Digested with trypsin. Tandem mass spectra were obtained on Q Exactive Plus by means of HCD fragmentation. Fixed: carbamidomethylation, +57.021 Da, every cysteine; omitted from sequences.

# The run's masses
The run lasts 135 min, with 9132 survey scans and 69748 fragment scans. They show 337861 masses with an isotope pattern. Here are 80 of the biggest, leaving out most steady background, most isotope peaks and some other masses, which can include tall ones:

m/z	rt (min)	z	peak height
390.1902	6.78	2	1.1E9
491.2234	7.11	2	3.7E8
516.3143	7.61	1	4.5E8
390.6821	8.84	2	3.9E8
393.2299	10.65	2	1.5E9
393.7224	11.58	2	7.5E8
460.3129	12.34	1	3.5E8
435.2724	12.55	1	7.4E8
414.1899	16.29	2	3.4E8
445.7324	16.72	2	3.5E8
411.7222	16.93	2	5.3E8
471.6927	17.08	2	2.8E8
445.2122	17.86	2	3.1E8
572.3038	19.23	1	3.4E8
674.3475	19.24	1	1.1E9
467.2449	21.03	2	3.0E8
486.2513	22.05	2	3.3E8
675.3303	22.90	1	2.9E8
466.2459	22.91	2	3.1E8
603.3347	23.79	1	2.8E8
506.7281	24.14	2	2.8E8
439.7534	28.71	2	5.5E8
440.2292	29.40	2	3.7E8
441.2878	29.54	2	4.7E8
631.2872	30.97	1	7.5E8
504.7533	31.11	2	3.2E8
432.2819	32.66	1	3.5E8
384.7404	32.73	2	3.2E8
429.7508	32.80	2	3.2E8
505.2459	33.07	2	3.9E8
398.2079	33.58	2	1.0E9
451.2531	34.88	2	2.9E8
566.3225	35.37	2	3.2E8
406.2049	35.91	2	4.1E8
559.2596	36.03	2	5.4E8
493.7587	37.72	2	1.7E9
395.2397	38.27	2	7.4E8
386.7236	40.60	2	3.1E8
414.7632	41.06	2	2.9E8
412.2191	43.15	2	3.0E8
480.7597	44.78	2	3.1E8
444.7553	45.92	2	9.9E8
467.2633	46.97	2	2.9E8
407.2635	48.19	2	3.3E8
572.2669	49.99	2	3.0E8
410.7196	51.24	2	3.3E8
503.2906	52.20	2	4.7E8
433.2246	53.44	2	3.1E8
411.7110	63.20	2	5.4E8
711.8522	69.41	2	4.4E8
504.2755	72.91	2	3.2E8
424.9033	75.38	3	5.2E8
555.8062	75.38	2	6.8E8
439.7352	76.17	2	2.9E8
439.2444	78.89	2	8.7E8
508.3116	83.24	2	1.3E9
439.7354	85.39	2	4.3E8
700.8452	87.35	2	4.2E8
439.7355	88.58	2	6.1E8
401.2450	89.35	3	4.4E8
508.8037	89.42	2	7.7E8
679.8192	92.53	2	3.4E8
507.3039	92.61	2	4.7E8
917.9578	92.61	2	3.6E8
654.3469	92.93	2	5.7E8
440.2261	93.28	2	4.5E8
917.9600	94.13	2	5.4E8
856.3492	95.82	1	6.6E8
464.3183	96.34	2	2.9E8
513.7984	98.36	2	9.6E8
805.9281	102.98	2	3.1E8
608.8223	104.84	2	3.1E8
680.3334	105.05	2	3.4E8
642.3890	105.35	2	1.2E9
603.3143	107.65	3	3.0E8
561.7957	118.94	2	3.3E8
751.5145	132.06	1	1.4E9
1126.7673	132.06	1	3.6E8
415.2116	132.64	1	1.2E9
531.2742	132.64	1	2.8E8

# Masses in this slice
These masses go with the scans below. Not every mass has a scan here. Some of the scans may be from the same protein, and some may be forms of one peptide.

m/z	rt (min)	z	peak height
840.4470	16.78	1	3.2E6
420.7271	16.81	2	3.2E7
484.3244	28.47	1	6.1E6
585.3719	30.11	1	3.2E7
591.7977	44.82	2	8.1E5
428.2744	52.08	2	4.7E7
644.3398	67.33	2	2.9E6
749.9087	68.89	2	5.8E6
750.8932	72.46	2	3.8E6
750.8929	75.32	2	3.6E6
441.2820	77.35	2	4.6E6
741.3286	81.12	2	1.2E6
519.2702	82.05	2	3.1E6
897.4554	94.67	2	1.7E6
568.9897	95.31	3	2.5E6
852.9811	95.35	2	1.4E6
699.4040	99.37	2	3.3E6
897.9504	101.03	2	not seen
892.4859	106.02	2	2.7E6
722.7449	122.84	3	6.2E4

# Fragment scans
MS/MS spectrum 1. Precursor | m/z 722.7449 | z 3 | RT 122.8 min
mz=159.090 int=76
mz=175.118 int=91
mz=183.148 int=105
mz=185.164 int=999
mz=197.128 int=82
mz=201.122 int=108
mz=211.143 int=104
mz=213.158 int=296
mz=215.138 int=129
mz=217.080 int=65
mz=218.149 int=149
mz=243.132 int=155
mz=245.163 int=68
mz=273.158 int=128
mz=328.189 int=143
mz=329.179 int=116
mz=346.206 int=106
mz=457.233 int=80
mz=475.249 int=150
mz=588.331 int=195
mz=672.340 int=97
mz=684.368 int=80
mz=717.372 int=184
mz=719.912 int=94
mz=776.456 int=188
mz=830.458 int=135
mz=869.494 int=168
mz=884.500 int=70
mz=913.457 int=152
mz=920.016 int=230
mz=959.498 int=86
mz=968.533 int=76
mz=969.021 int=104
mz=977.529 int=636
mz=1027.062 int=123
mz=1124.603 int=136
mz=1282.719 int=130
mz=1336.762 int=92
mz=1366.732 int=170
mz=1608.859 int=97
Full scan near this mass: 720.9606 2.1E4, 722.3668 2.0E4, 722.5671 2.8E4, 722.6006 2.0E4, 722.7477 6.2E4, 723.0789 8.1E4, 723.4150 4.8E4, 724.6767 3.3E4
Possible sequences:
  LVDTWLRPLLEIEIEQAK [99%]
Interpreted peaks:
mz,ion
218.149,y2 +AK
346.206,y3 +Q
475.249,y4 +E
588.331,y5 +I
717.372,y6 +E
830.458,y7 +I
959.498,y8 +E
1282.719,y11 +PLL
719.912,y12++ +R
776.456,y13++ +L
869.494,y14++ +W
920.016,y15++ +T
977.529,y16++ +D
1027.062,y17++ +V
213.158,b2 +LV
884.500,b7
1336.762,b11
201.122,y2-NH3
329.179,y3-NH3
457.233,y4-H2O
968.533,y16-H2O++
969.021,y16-NH3++
185.164,a2
183.148,PL-CO internal
211.143,PL internal
215.138,LE-CO internal
217.080,DT internal
243.132,LE internal
159.090,W immonium

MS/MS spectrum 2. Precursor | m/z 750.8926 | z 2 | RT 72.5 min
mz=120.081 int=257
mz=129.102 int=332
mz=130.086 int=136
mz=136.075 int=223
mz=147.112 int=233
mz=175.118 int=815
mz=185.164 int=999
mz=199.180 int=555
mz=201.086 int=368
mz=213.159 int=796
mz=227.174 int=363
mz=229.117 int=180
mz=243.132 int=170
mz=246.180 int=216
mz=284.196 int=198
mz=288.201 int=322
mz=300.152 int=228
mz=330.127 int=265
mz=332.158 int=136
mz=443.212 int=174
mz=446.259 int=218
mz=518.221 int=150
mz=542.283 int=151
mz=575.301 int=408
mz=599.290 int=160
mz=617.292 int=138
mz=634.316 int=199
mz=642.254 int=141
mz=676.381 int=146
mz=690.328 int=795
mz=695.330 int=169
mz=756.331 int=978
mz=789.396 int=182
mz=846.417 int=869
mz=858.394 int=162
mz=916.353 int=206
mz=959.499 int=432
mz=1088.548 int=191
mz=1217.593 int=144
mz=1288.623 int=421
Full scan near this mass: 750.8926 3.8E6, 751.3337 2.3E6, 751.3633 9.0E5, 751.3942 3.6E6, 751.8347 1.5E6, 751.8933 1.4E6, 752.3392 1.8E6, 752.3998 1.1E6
Possible sequences:
  IVAEQ(+0.98)LGVN(+0.98)EAEVK [99%]
Interpreted peaks:
mz,ion
147.112,y1 +K
246.180,y2 +V
446.259,y4 +AE
575.301,y5 +E
690.328,y6 +N(+0.98)
789.396,y7 +V
846.417,y8 +G
959.499,y9 +L
1088.548,y10 +Q(+0.98)
1217.593,y11 +E
1288.623,y12 +A
213.159,b2 +IV
284.196,b3 +A
542.283,b5 +EQ(+0.98)
129.102,y1-H2O
130.086,y1-NH3
185.164,a2
201.086,AE internal
229.117,EV internal
243.132,Q(+0.98)L internal
300.152,VAE internal
330.127,AEQ(+0.98) internal
443.212,AEQ(+0.98)L internal

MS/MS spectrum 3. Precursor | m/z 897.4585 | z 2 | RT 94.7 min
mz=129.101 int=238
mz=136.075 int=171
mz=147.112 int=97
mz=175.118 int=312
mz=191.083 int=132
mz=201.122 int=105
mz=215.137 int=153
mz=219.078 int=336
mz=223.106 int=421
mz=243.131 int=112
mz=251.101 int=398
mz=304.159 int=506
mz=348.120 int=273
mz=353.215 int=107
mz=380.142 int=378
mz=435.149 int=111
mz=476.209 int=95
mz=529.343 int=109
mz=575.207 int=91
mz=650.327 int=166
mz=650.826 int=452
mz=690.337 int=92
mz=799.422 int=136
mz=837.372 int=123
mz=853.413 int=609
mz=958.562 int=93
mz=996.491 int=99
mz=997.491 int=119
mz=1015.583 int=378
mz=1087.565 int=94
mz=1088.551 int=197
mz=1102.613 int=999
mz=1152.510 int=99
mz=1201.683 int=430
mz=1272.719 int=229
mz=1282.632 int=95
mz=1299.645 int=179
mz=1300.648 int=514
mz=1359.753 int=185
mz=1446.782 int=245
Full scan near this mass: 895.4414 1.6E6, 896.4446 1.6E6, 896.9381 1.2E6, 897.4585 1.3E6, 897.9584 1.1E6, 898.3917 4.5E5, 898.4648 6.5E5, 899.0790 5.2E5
Possible sequences:
  M(+15.99)AESSAVSGTTNLGALLR [99%]
Interpreted peaks:
mz,ion
175.118,y1 +R
529.343,y5
958.562,y9
1015.583,y10 +G
1102.613,y11 +S
1201.683,y12 +V
1272.719,y13 +A
1359.753,y14 +S
1446.782,y15 +S
219.078,b2 +M(+15.99)A
348.120,b3 +E
435.149,b4 +S
575.207,b6-H2O
191.083,a2

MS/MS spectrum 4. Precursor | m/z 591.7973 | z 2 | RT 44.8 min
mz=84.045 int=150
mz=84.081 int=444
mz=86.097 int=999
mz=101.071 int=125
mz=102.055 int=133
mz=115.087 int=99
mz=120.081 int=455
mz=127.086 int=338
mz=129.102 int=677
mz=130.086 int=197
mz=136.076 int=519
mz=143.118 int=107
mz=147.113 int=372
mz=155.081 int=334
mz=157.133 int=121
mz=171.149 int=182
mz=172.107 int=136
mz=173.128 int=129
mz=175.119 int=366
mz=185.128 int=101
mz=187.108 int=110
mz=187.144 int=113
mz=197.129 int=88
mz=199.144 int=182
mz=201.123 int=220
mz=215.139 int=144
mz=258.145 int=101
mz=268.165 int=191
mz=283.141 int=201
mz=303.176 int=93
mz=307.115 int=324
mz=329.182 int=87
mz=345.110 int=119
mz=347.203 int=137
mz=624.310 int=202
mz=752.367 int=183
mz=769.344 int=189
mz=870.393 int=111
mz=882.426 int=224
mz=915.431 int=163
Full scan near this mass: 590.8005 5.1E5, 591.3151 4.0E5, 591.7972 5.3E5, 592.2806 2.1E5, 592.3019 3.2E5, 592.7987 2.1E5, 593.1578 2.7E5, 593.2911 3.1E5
Possible sequences:
  PGLYQGAYSAR [99%]
Interpreted peaks:
mz,ion
175.119,y1 +R
624.310,y6
752.367,y7 +Q
915.431,y8 +Y
155.081,b2 +PG
268.165,b3 +L
127.086,a2
84.045,Q-NH3 immonium
86.097,L/I immonium
101.071,Q immonium
136.076,Y immonium

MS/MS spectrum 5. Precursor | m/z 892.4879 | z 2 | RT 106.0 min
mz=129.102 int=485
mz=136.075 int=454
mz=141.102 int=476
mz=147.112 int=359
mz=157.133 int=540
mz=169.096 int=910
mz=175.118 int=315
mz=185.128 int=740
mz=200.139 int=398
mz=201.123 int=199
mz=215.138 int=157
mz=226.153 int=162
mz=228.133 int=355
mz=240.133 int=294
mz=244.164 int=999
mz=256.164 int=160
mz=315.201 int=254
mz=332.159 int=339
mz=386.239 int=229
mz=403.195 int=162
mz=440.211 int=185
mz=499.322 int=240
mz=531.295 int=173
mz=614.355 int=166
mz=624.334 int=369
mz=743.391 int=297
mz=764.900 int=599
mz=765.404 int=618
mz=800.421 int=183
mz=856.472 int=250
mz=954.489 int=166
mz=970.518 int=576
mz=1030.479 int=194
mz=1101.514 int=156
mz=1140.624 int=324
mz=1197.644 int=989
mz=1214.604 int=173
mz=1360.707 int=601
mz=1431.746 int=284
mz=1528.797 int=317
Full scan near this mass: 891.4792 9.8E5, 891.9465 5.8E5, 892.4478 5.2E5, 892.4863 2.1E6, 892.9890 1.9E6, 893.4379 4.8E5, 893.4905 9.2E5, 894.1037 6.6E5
Possible sequences:
  AIAPAYGGINLEDIAAPK [90%]
Interpreted peaks:
mz,ion
147.112,y1 +K
244.164,y2 +P
315.201,y3 +A
386.239,y4 +A
499.322,y5 +I
614.355,y6 +D
743.391,y7 +E
856.472,y8 +L
970.518,y9 +N
1140.624,y11 +GI
1197.644,y12 +G
1360.707,y13 +Y
1431.746,y14 +A
1528.797,y15 +P
764.900,y15++
800.421,y16++ +A
185.128,b2 +AI
256.164,b3 +A
129.102,y1-H2O
226.153,y2-H2O
157.133,a2
141.102,AP-CO internal
169.096,AP internal
200.139,IN-CO internal
228.133,IN internal
240.133,APA internal
332.159,PAY internal
403.195,APAY internal
136.075,Y immonium
765.404,y15++ isotope

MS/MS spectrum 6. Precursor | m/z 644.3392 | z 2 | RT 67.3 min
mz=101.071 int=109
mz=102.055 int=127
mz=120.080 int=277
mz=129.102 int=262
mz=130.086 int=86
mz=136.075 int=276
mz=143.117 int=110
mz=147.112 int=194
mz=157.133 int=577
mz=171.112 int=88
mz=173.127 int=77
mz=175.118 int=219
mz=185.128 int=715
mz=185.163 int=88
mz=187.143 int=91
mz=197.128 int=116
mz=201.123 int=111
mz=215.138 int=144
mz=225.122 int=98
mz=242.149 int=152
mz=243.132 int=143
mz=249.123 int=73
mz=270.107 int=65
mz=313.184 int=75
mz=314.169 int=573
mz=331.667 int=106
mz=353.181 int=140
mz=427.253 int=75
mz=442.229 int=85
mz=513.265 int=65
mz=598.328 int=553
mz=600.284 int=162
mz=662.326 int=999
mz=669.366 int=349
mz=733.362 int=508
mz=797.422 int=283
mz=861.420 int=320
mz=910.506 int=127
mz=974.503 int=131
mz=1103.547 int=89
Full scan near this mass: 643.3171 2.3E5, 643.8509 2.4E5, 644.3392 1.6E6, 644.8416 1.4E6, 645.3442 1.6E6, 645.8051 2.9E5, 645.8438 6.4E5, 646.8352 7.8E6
Possible sequences:
  ALELQAPGVM(+15.99)SR [98%]
Interpreted peaks:
mz,ion
175.118,y1 +R
662.326,y6
331.667,y6++
733.362,y7 +A
861.420,y8 +Q
974.503,y9 +L
1103.547,y10 +E
185.128,b2 +AL
314.169,b3 +E
427.253,b4 +L
598.328,y6-CH4SO
669.366,y7-CH4SO
797.422,y8-CH4SO
910.506,y9-CH4SO
157.133,a2
215.138,LE-CO internal
225.122,LE-H2O internal
242.149,LQ internal
243.132,LE internal
313.184,LQA internal
442.229,ELQA internal
101.071,Q immonium
102.055,E immonium

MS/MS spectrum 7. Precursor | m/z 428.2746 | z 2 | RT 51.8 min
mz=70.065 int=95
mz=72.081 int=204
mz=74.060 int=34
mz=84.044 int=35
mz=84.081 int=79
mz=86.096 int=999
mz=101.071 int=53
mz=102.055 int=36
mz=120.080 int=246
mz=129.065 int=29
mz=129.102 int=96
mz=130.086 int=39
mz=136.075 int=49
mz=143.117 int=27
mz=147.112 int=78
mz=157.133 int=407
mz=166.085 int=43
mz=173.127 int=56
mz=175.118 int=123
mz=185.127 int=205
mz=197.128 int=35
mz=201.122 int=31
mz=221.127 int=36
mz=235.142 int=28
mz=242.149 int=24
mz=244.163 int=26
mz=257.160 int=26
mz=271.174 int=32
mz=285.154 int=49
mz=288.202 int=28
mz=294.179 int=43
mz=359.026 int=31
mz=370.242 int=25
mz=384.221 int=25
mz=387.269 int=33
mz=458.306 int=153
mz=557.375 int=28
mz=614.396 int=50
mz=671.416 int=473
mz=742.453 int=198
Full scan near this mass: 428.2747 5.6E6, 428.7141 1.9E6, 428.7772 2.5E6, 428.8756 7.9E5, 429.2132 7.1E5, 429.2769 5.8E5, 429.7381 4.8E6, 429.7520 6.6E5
Possible sequences:
  LAGGVAVIR [99%]
Interpreted peaks:
mz,ion
175.118,y1 +R
288.202,y2 +I
387.269,y3 +V
458.306,y4 +A
557.375,y5 +V
614.396,y6 +G
671.416,y7 +G
742.453,y8 +A
185.127,b2 +LA
242.149,b3 +G
271.174,y2-NH3
370.242,y3-NH3
157.133,a2
101.071,AG-CO internal
129.065,AG internal
285.154,AGGV internal
72.081,V immonium
86.096,L/I immonium

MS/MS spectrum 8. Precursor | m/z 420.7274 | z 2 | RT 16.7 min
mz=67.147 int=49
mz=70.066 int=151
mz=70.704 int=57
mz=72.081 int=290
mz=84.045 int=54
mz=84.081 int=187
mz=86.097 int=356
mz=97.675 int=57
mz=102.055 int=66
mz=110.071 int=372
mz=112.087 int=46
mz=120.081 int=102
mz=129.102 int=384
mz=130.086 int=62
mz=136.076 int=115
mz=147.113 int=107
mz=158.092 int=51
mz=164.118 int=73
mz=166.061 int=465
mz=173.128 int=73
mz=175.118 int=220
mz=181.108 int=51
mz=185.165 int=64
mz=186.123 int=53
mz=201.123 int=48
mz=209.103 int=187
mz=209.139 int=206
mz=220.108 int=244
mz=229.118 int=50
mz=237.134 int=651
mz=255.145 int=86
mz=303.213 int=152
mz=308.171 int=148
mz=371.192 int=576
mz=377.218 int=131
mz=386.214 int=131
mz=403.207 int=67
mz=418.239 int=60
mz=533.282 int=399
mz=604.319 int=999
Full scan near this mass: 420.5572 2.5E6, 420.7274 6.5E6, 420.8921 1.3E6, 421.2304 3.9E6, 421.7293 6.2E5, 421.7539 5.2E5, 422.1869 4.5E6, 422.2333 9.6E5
Possible sequences:
  VHAFGGPR [99%]
Interpreted peaks:
mz,ion
175.118,y1 +R
386.214,y4 +GGP
533.282,y5 +F
604.319,y6 +A
371.192,y7++ +H
237.134,b2 +VH
308.171,b3 +A
158.092,y1-NH3
255.145,y2-NH3
209.139,a2
181.108,HA-CO internal
209.103,HA internal
70.066,P immonium
72.081,V immonium
110.071,H immonium
112.087,R-NH3 immonium
120.081,F immonium

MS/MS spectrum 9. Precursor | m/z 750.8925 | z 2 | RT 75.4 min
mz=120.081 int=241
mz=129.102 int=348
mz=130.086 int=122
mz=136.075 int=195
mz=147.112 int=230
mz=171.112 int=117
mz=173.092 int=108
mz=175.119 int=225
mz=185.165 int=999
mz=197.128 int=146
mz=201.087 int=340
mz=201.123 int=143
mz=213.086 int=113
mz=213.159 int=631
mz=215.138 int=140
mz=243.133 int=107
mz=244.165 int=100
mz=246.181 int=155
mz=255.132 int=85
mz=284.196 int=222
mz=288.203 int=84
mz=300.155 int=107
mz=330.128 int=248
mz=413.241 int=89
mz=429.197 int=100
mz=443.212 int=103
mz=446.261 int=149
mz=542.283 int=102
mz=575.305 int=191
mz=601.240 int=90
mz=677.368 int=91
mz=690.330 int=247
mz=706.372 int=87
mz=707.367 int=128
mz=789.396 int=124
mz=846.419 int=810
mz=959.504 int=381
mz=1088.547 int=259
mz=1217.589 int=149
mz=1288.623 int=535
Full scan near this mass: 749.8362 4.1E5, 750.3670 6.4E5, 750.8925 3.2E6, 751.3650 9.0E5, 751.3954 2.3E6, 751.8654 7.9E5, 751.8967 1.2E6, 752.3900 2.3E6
Same precursor as scan 2, but 3 min later. The peaks in common include that scan's y5, y6, y7, y8, y9, y10, y11 and y12.
Possible sequences:
  IVAEQ(+0.98)LGVN(+0.98)EAEVK [99%]
Interpreted peaks:
mz,ion
147.112,y1 +K
246.181,y2 +V
446.261,y4 +AE
575.305,y5 +E
690.330,y6 +N(+0.98)
789.396,y7 +V
846.419,y8 +G
959.504,y9 +L
1088.547,y10 +Q(+0.98)
1217.589,y11 +E
1288.623,y12 +A
213.159,b2 +IV
284.196,b3 +A
413.241,b4 +E
542.283,b5 +Q(+0.98)
129.102,y1-H2O
130.086,y1-NH3
185.165,a2
171.112,VA internal
173.092,AE-CO internal
201.087,AE internal
215.138,Q(+0.98)L-CO internal
243.133,Q(+0.98)L internal
300.155,VAE internal
330.128,AEQ(+0.98) internal
429.197,VAEQ(+0.98) internal
443.212,AEQ(+0.98)L internal

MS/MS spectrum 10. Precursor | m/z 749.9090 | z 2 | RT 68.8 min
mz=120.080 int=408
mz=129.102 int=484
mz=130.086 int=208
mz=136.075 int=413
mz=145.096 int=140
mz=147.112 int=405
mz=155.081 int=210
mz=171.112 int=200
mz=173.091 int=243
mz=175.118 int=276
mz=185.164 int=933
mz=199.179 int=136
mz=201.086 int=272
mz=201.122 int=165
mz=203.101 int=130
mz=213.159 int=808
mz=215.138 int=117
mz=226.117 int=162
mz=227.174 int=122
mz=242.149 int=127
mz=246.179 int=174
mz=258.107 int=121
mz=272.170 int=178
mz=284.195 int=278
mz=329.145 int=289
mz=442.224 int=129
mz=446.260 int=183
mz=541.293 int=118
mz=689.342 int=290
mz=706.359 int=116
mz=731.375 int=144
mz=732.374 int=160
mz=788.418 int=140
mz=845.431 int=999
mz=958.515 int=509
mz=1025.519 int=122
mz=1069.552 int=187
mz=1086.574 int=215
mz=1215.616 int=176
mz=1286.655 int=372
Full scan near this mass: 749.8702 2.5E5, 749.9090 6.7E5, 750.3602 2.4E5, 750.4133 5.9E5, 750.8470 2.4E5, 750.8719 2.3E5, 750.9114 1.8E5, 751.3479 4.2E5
Against scan 9, this peptide measures about 1.97 Da lighter. Shared peaks include that scan's b2, b3, y1, y2 and y4. Moved by the same mass: that scan's y10 to 1086.574, y11 to 1215.616, y12 to 1286.655.
Possible sequences:
  IVAEQLGVNEAEVK [99%]
Interpreted peaks:
mz,ion
147.112,y1 +K
246.179,y2 +V
446.260,y4 +AE
689.342,y6 +NE
788.418,y7 +V
845.431,y8 +G
958.515,y9 +L
1086.574,y10 +Q
1215.616,y11 +E
1286.655,y12 +A
213.159,b2 +IV
284.195,b3 +A
541.293,b5 +EQ
129.102,y1-H2O
130.086,y1-NH3
1069.552,y10-NH3
185.164,a2
171.112,VA internal
173.091,AE-CO internal
201.086,AE internal
242.149,QL internal
258.107,EQ internal
329.145,AEQ internal
442.224,AEQL internal

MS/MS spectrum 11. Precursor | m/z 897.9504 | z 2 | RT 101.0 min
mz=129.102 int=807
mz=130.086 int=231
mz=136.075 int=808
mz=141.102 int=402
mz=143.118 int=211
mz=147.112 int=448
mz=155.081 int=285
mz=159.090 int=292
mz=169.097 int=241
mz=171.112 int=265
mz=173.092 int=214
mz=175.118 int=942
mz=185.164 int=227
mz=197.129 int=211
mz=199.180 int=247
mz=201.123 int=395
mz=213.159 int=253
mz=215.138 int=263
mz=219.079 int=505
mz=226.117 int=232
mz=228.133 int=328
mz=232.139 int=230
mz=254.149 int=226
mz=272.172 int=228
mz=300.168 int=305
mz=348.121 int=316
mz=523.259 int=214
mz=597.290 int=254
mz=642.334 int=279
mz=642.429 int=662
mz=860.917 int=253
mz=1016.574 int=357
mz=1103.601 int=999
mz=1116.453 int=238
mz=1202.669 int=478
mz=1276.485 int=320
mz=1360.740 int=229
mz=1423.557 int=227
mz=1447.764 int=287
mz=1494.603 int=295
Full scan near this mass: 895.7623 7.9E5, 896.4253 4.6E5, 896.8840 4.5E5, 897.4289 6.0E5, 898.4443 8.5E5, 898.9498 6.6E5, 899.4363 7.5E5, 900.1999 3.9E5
Against scan 3, this peptide measures about 0.98 Da heavier. Recurring here: scan 3's b2, b3 and y1. Moved by the same mass: that scan's y10 to 1016.574, y11 to 1103.601, y12 to 1202.669, y14 to 1360.740, y15 to 1447.764.
Possible sequences:
  M(+15.99)AESSAVSGTTN(+0.98)LGALLR [90%]
Interpreted peaks:
mz,ion
175.118,y1 +R
642.429,y6
1016.574,y10
1103.601,y11 +S
1202.669,y12 +V
1360.740,y14 +SA
1447.764,y15 +S
219.079,b2 +M(+15.99)A
348.121,b3 +E
155.081,b2-CH4SO

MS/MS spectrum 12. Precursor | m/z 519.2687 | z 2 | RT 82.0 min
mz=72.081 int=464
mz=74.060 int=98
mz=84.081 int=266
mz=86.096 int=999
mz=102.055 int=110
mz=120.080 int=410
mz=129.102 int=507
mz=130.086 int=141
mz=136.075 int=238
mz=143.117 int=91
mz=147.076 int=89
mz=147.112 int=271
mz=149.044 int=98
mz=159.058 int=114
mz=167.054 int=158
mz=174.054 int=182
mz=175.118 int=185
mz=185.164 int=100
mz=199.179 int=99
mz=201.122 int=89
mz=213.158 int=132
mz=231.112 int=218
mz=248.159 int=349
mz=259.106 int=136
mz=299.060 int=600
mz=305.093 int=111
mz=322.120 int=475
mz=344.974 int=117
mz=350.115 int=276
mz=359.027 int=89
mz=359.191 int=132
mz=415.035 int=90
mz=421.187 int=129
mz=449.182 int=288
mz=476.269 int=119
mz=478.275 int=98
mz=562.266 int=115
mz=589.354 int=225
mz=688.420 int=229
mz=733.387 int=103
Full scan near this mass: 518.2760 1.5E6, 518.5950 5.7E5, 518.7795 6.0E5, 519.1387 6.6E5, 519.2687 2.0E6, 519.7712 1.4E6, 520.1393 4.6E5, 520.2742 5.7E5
Possible sequences:
  (+26.02)-CYVLVETK [85%]
Interpreted peaks:
mz,ion
147.112,y1 +K
248.159,y2 +T
476.269,y4 +VE
589.354,y5 +L
688.420,y6 +V
350.115,b2 +(+26.02)-CY
449.182,b3 +V
562.266,b4 +L
129.102,y1-H2O
130.086,y1-NH3
359.191,y3-H2O
159.058,a1
322.120,a2
421.187,a3
185.164,VL-CO internal
213.158,VL internal
72.081,V immonium
74.060,T immonium
84.081,K-NH3 immonium
86.096,L/I immonium
102.055,E immonium
136.075,Y immonium

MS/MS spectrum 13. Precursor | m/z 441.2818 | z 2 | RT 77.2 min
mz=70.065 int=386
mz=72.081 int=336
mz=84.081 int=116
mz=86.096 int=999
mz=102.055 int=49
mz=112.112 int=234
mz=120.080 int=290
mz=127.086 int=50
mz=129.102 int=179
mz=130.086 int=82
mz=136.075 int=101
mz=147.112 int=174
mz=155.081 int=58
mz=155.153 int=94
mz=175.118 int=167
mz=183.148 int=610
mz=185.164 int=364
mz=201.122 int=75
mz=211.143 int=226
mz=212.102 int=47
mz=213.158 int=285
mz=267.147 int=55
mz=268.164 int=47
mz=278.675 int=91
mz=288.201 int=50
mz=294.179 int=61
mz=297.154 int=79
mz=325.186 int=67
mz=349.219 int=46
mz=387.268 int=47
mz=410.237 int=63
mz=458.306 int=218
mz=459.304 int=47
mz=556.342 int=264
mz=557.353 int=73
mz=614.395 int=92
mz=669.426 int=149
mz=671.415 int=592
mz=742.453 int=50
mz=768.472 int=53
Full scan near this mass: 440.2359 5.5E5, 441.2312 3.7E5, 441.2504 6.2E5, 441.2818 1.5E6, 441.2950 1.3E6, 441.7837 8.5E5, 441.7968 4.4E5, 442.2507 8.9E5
Against scan 7, the neutral mass is about 26.01 Da heavier. The peaks in common include that scan's y1, y2, y3, y4, y6, y7 and y8. Shifted by that mass: that scan's b2 to 211.143, b3 to 268.164.
Possible sequences:
  (+26.02)-LAGGVAVIR [85%]
Interpreted peaks:
mz,ion
175.118,y1 +R
288.201,y2 +I
387.268,y3 +V
458.306,y4 +A
614.395,y6 +GV
671.415,y7 +G
742.453,y8 +A
211.143,b2 +(+26.02)-LA
268.164,b3 +G
325.186,b4 +G
112.112,a1
183.148,a2
185.164,VI-CO internal
213.158,VI internal
72.081,V immonium
86.096,L/I immonium

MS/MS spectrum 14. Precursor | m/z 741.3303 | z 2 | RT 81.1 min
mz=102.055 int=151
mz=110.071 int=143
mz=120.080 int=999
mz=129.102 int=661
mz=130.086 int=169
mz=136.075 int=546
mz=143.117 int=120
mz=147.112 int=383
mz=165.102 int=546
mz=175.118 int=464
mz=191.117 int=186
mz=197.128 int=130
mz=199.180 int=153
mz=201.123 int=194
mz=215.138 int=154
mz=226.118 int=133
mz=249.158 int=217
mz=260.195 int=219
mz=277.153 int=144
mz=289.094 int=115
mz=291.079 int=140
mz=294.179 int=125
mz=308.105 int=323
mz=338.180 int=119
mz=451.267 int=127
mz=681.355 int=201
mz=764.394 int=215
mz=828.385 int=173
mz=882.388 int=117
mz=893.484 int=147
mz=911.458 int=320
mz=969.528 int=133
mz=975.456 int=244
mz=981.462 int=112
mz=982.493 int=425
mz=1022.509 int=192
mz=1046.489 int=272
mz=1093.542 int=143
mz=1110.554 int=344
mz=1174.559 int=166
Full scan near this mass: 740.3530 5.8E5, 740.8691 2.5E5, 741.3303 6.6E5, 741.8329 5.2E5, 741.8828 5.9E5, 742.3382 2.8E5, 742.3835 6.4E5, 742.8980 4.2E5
Possible sequences:
  FCQAFM(+15.99)TELYR [99%]
Interpreted peaks:
mz,ion
175.118,y1 +R
338.180,y2 +Y
451.267,y3 +L
681.355,y5 +TE
828.385,y6 +M(+15.99)
975.456,y7 +F
1046.489,y8 +A
1174.559,y9 +Q
308.105,b2 +FC
764.394,y6-CH4SO
911.458,y7-CH4SO
982.493,y8-CH4SO
1110.554,y9-CH4SO
102.055,E immonium
120.080,F immonium
136.075,Y immonium

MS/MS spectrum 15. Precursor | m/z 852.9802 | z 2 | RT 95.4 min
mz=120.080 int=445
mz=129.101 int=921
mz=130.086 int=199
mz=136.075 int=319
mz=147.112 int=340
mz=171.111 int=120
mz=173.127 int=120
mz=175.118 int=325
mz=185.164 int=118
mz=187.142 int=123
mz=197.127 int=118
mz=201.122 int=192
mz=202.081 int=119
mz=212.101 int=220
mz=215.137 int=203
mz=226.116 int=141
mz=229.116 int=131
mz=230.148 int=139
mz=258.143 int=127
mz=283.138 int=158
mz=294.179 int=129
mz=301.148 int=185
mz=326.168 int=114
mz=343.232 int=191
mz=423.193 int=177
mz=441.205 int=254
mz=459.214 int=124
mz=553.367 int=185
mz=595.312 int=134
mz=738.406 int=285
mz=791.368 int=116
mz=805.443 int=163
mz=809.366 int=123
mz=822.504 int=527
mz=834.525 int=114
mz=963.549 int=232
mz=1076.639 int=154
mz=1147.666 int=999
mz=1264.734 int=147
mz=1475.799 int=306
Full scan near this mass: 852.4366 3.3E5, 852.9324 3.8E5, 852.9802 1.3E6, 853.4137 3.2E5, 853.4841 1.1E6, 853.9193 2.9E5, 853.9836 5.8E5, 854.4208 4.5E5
Possible sequences:
  NSVSAVPIDPATPIPVK [99%]
Interpreted peaks:
mz,ion
147.112,y1 +K
343.232,y3 +PV
553.367,y5 +PI
822.504,y8 +PAT
1147.666,y11 +PID
202.081,b2 +NS
301.148,b3 +V
459.214,b5 +SA
129.101,y1-H2O
130.086,y1-NH3
283.138,b3-H2O
441.205,b5-H2O
258.143,VSA internal
326.168,PID internal

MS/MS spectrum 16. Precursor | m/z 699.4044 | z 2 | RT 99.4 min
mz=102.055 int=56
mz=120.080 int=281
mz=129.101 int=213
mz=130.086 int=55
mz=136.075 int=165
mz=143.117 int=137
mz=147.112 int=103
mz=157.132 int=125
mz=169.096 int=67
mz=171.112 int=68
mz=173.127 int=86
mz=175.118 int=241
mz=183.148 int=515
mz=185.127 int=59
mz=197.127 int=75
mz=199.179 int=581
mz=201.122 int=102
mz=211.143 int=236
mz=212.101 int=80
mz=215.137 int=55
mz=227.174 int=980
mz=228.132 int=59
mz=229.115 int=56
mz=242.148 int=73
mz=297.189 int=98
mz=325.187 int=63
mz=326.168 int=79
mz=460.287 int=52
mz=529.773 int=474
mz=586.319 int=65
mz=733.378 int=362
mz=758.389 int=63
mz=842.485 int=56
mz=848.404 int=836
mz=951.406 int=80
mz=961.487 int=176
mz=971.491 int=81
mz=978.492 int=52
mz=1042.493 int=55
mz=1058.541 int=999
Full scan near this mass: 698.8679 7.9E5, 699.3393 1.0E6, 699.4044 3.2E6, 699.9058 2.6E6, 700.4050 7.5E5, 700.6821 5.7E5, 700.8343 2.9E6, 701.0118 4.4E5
Possible sequences:
  ILIPIDGSETALR [99%]
Interpreted peaks:
mz,ion
175.118,y1 +R
460.287,y4 +TAL
733.378,y7 +GSE
848.404,y8 +D
961.487,y9 +I
1058.541,y10 +P
529.773,y10++
586.319,y11++ +I
227.174,b2 +IL
199.179,a2
157.132,AL-CO internal
183.148,IP-CO internal
185.127,AL internal
201.122,ID-CO internal
211.143,IP internal
229.115,ID internal
326.168,PID internal
102.055,E immonium

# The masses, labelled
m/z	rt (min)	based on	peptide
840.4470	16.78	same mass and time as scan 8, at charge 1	VHAFGGPR
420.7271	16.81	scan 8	VHAFGGPR
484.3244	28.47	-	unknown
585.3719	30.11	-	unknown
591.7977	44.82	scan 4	PGLYQGAYSAR
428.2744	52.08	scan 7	LAGGVAVIR
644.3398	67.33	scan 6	ALELQAPGVM(+15.99)SR
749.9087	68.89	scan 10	IVAEQLGVNEAEVK
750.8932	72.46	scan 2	IVAEQ(+0.98)LGVN(+0.98)EAEVK
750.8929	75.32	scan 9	IVAEQ(+0.98)LGVN(+0.98)EAEVK
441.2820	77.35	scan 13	(+26.02)-LAGGVAVIR
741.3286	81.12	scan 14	FCQAFM(+15.99)TELYR
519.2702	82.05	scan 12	(+26.02)-CYVLVETK
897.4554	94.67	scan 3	M(+15.99)AESSAVSGTTNLGALLR
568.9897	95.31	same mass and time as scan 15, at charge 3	NSVSAVPIDPATPIPVK
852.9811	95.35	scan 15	NSVSAVPIDPATPIPVK
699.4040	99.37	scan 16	ILIPIDGSETALR
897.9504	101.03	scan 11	M(+15.99)AESSAVSGTTN(+0.98)LGALLR
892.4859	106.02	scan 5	AIAPAYGGINLEDIAAPK
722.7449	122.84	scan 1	LVDTWLRPLLEIEIEQAK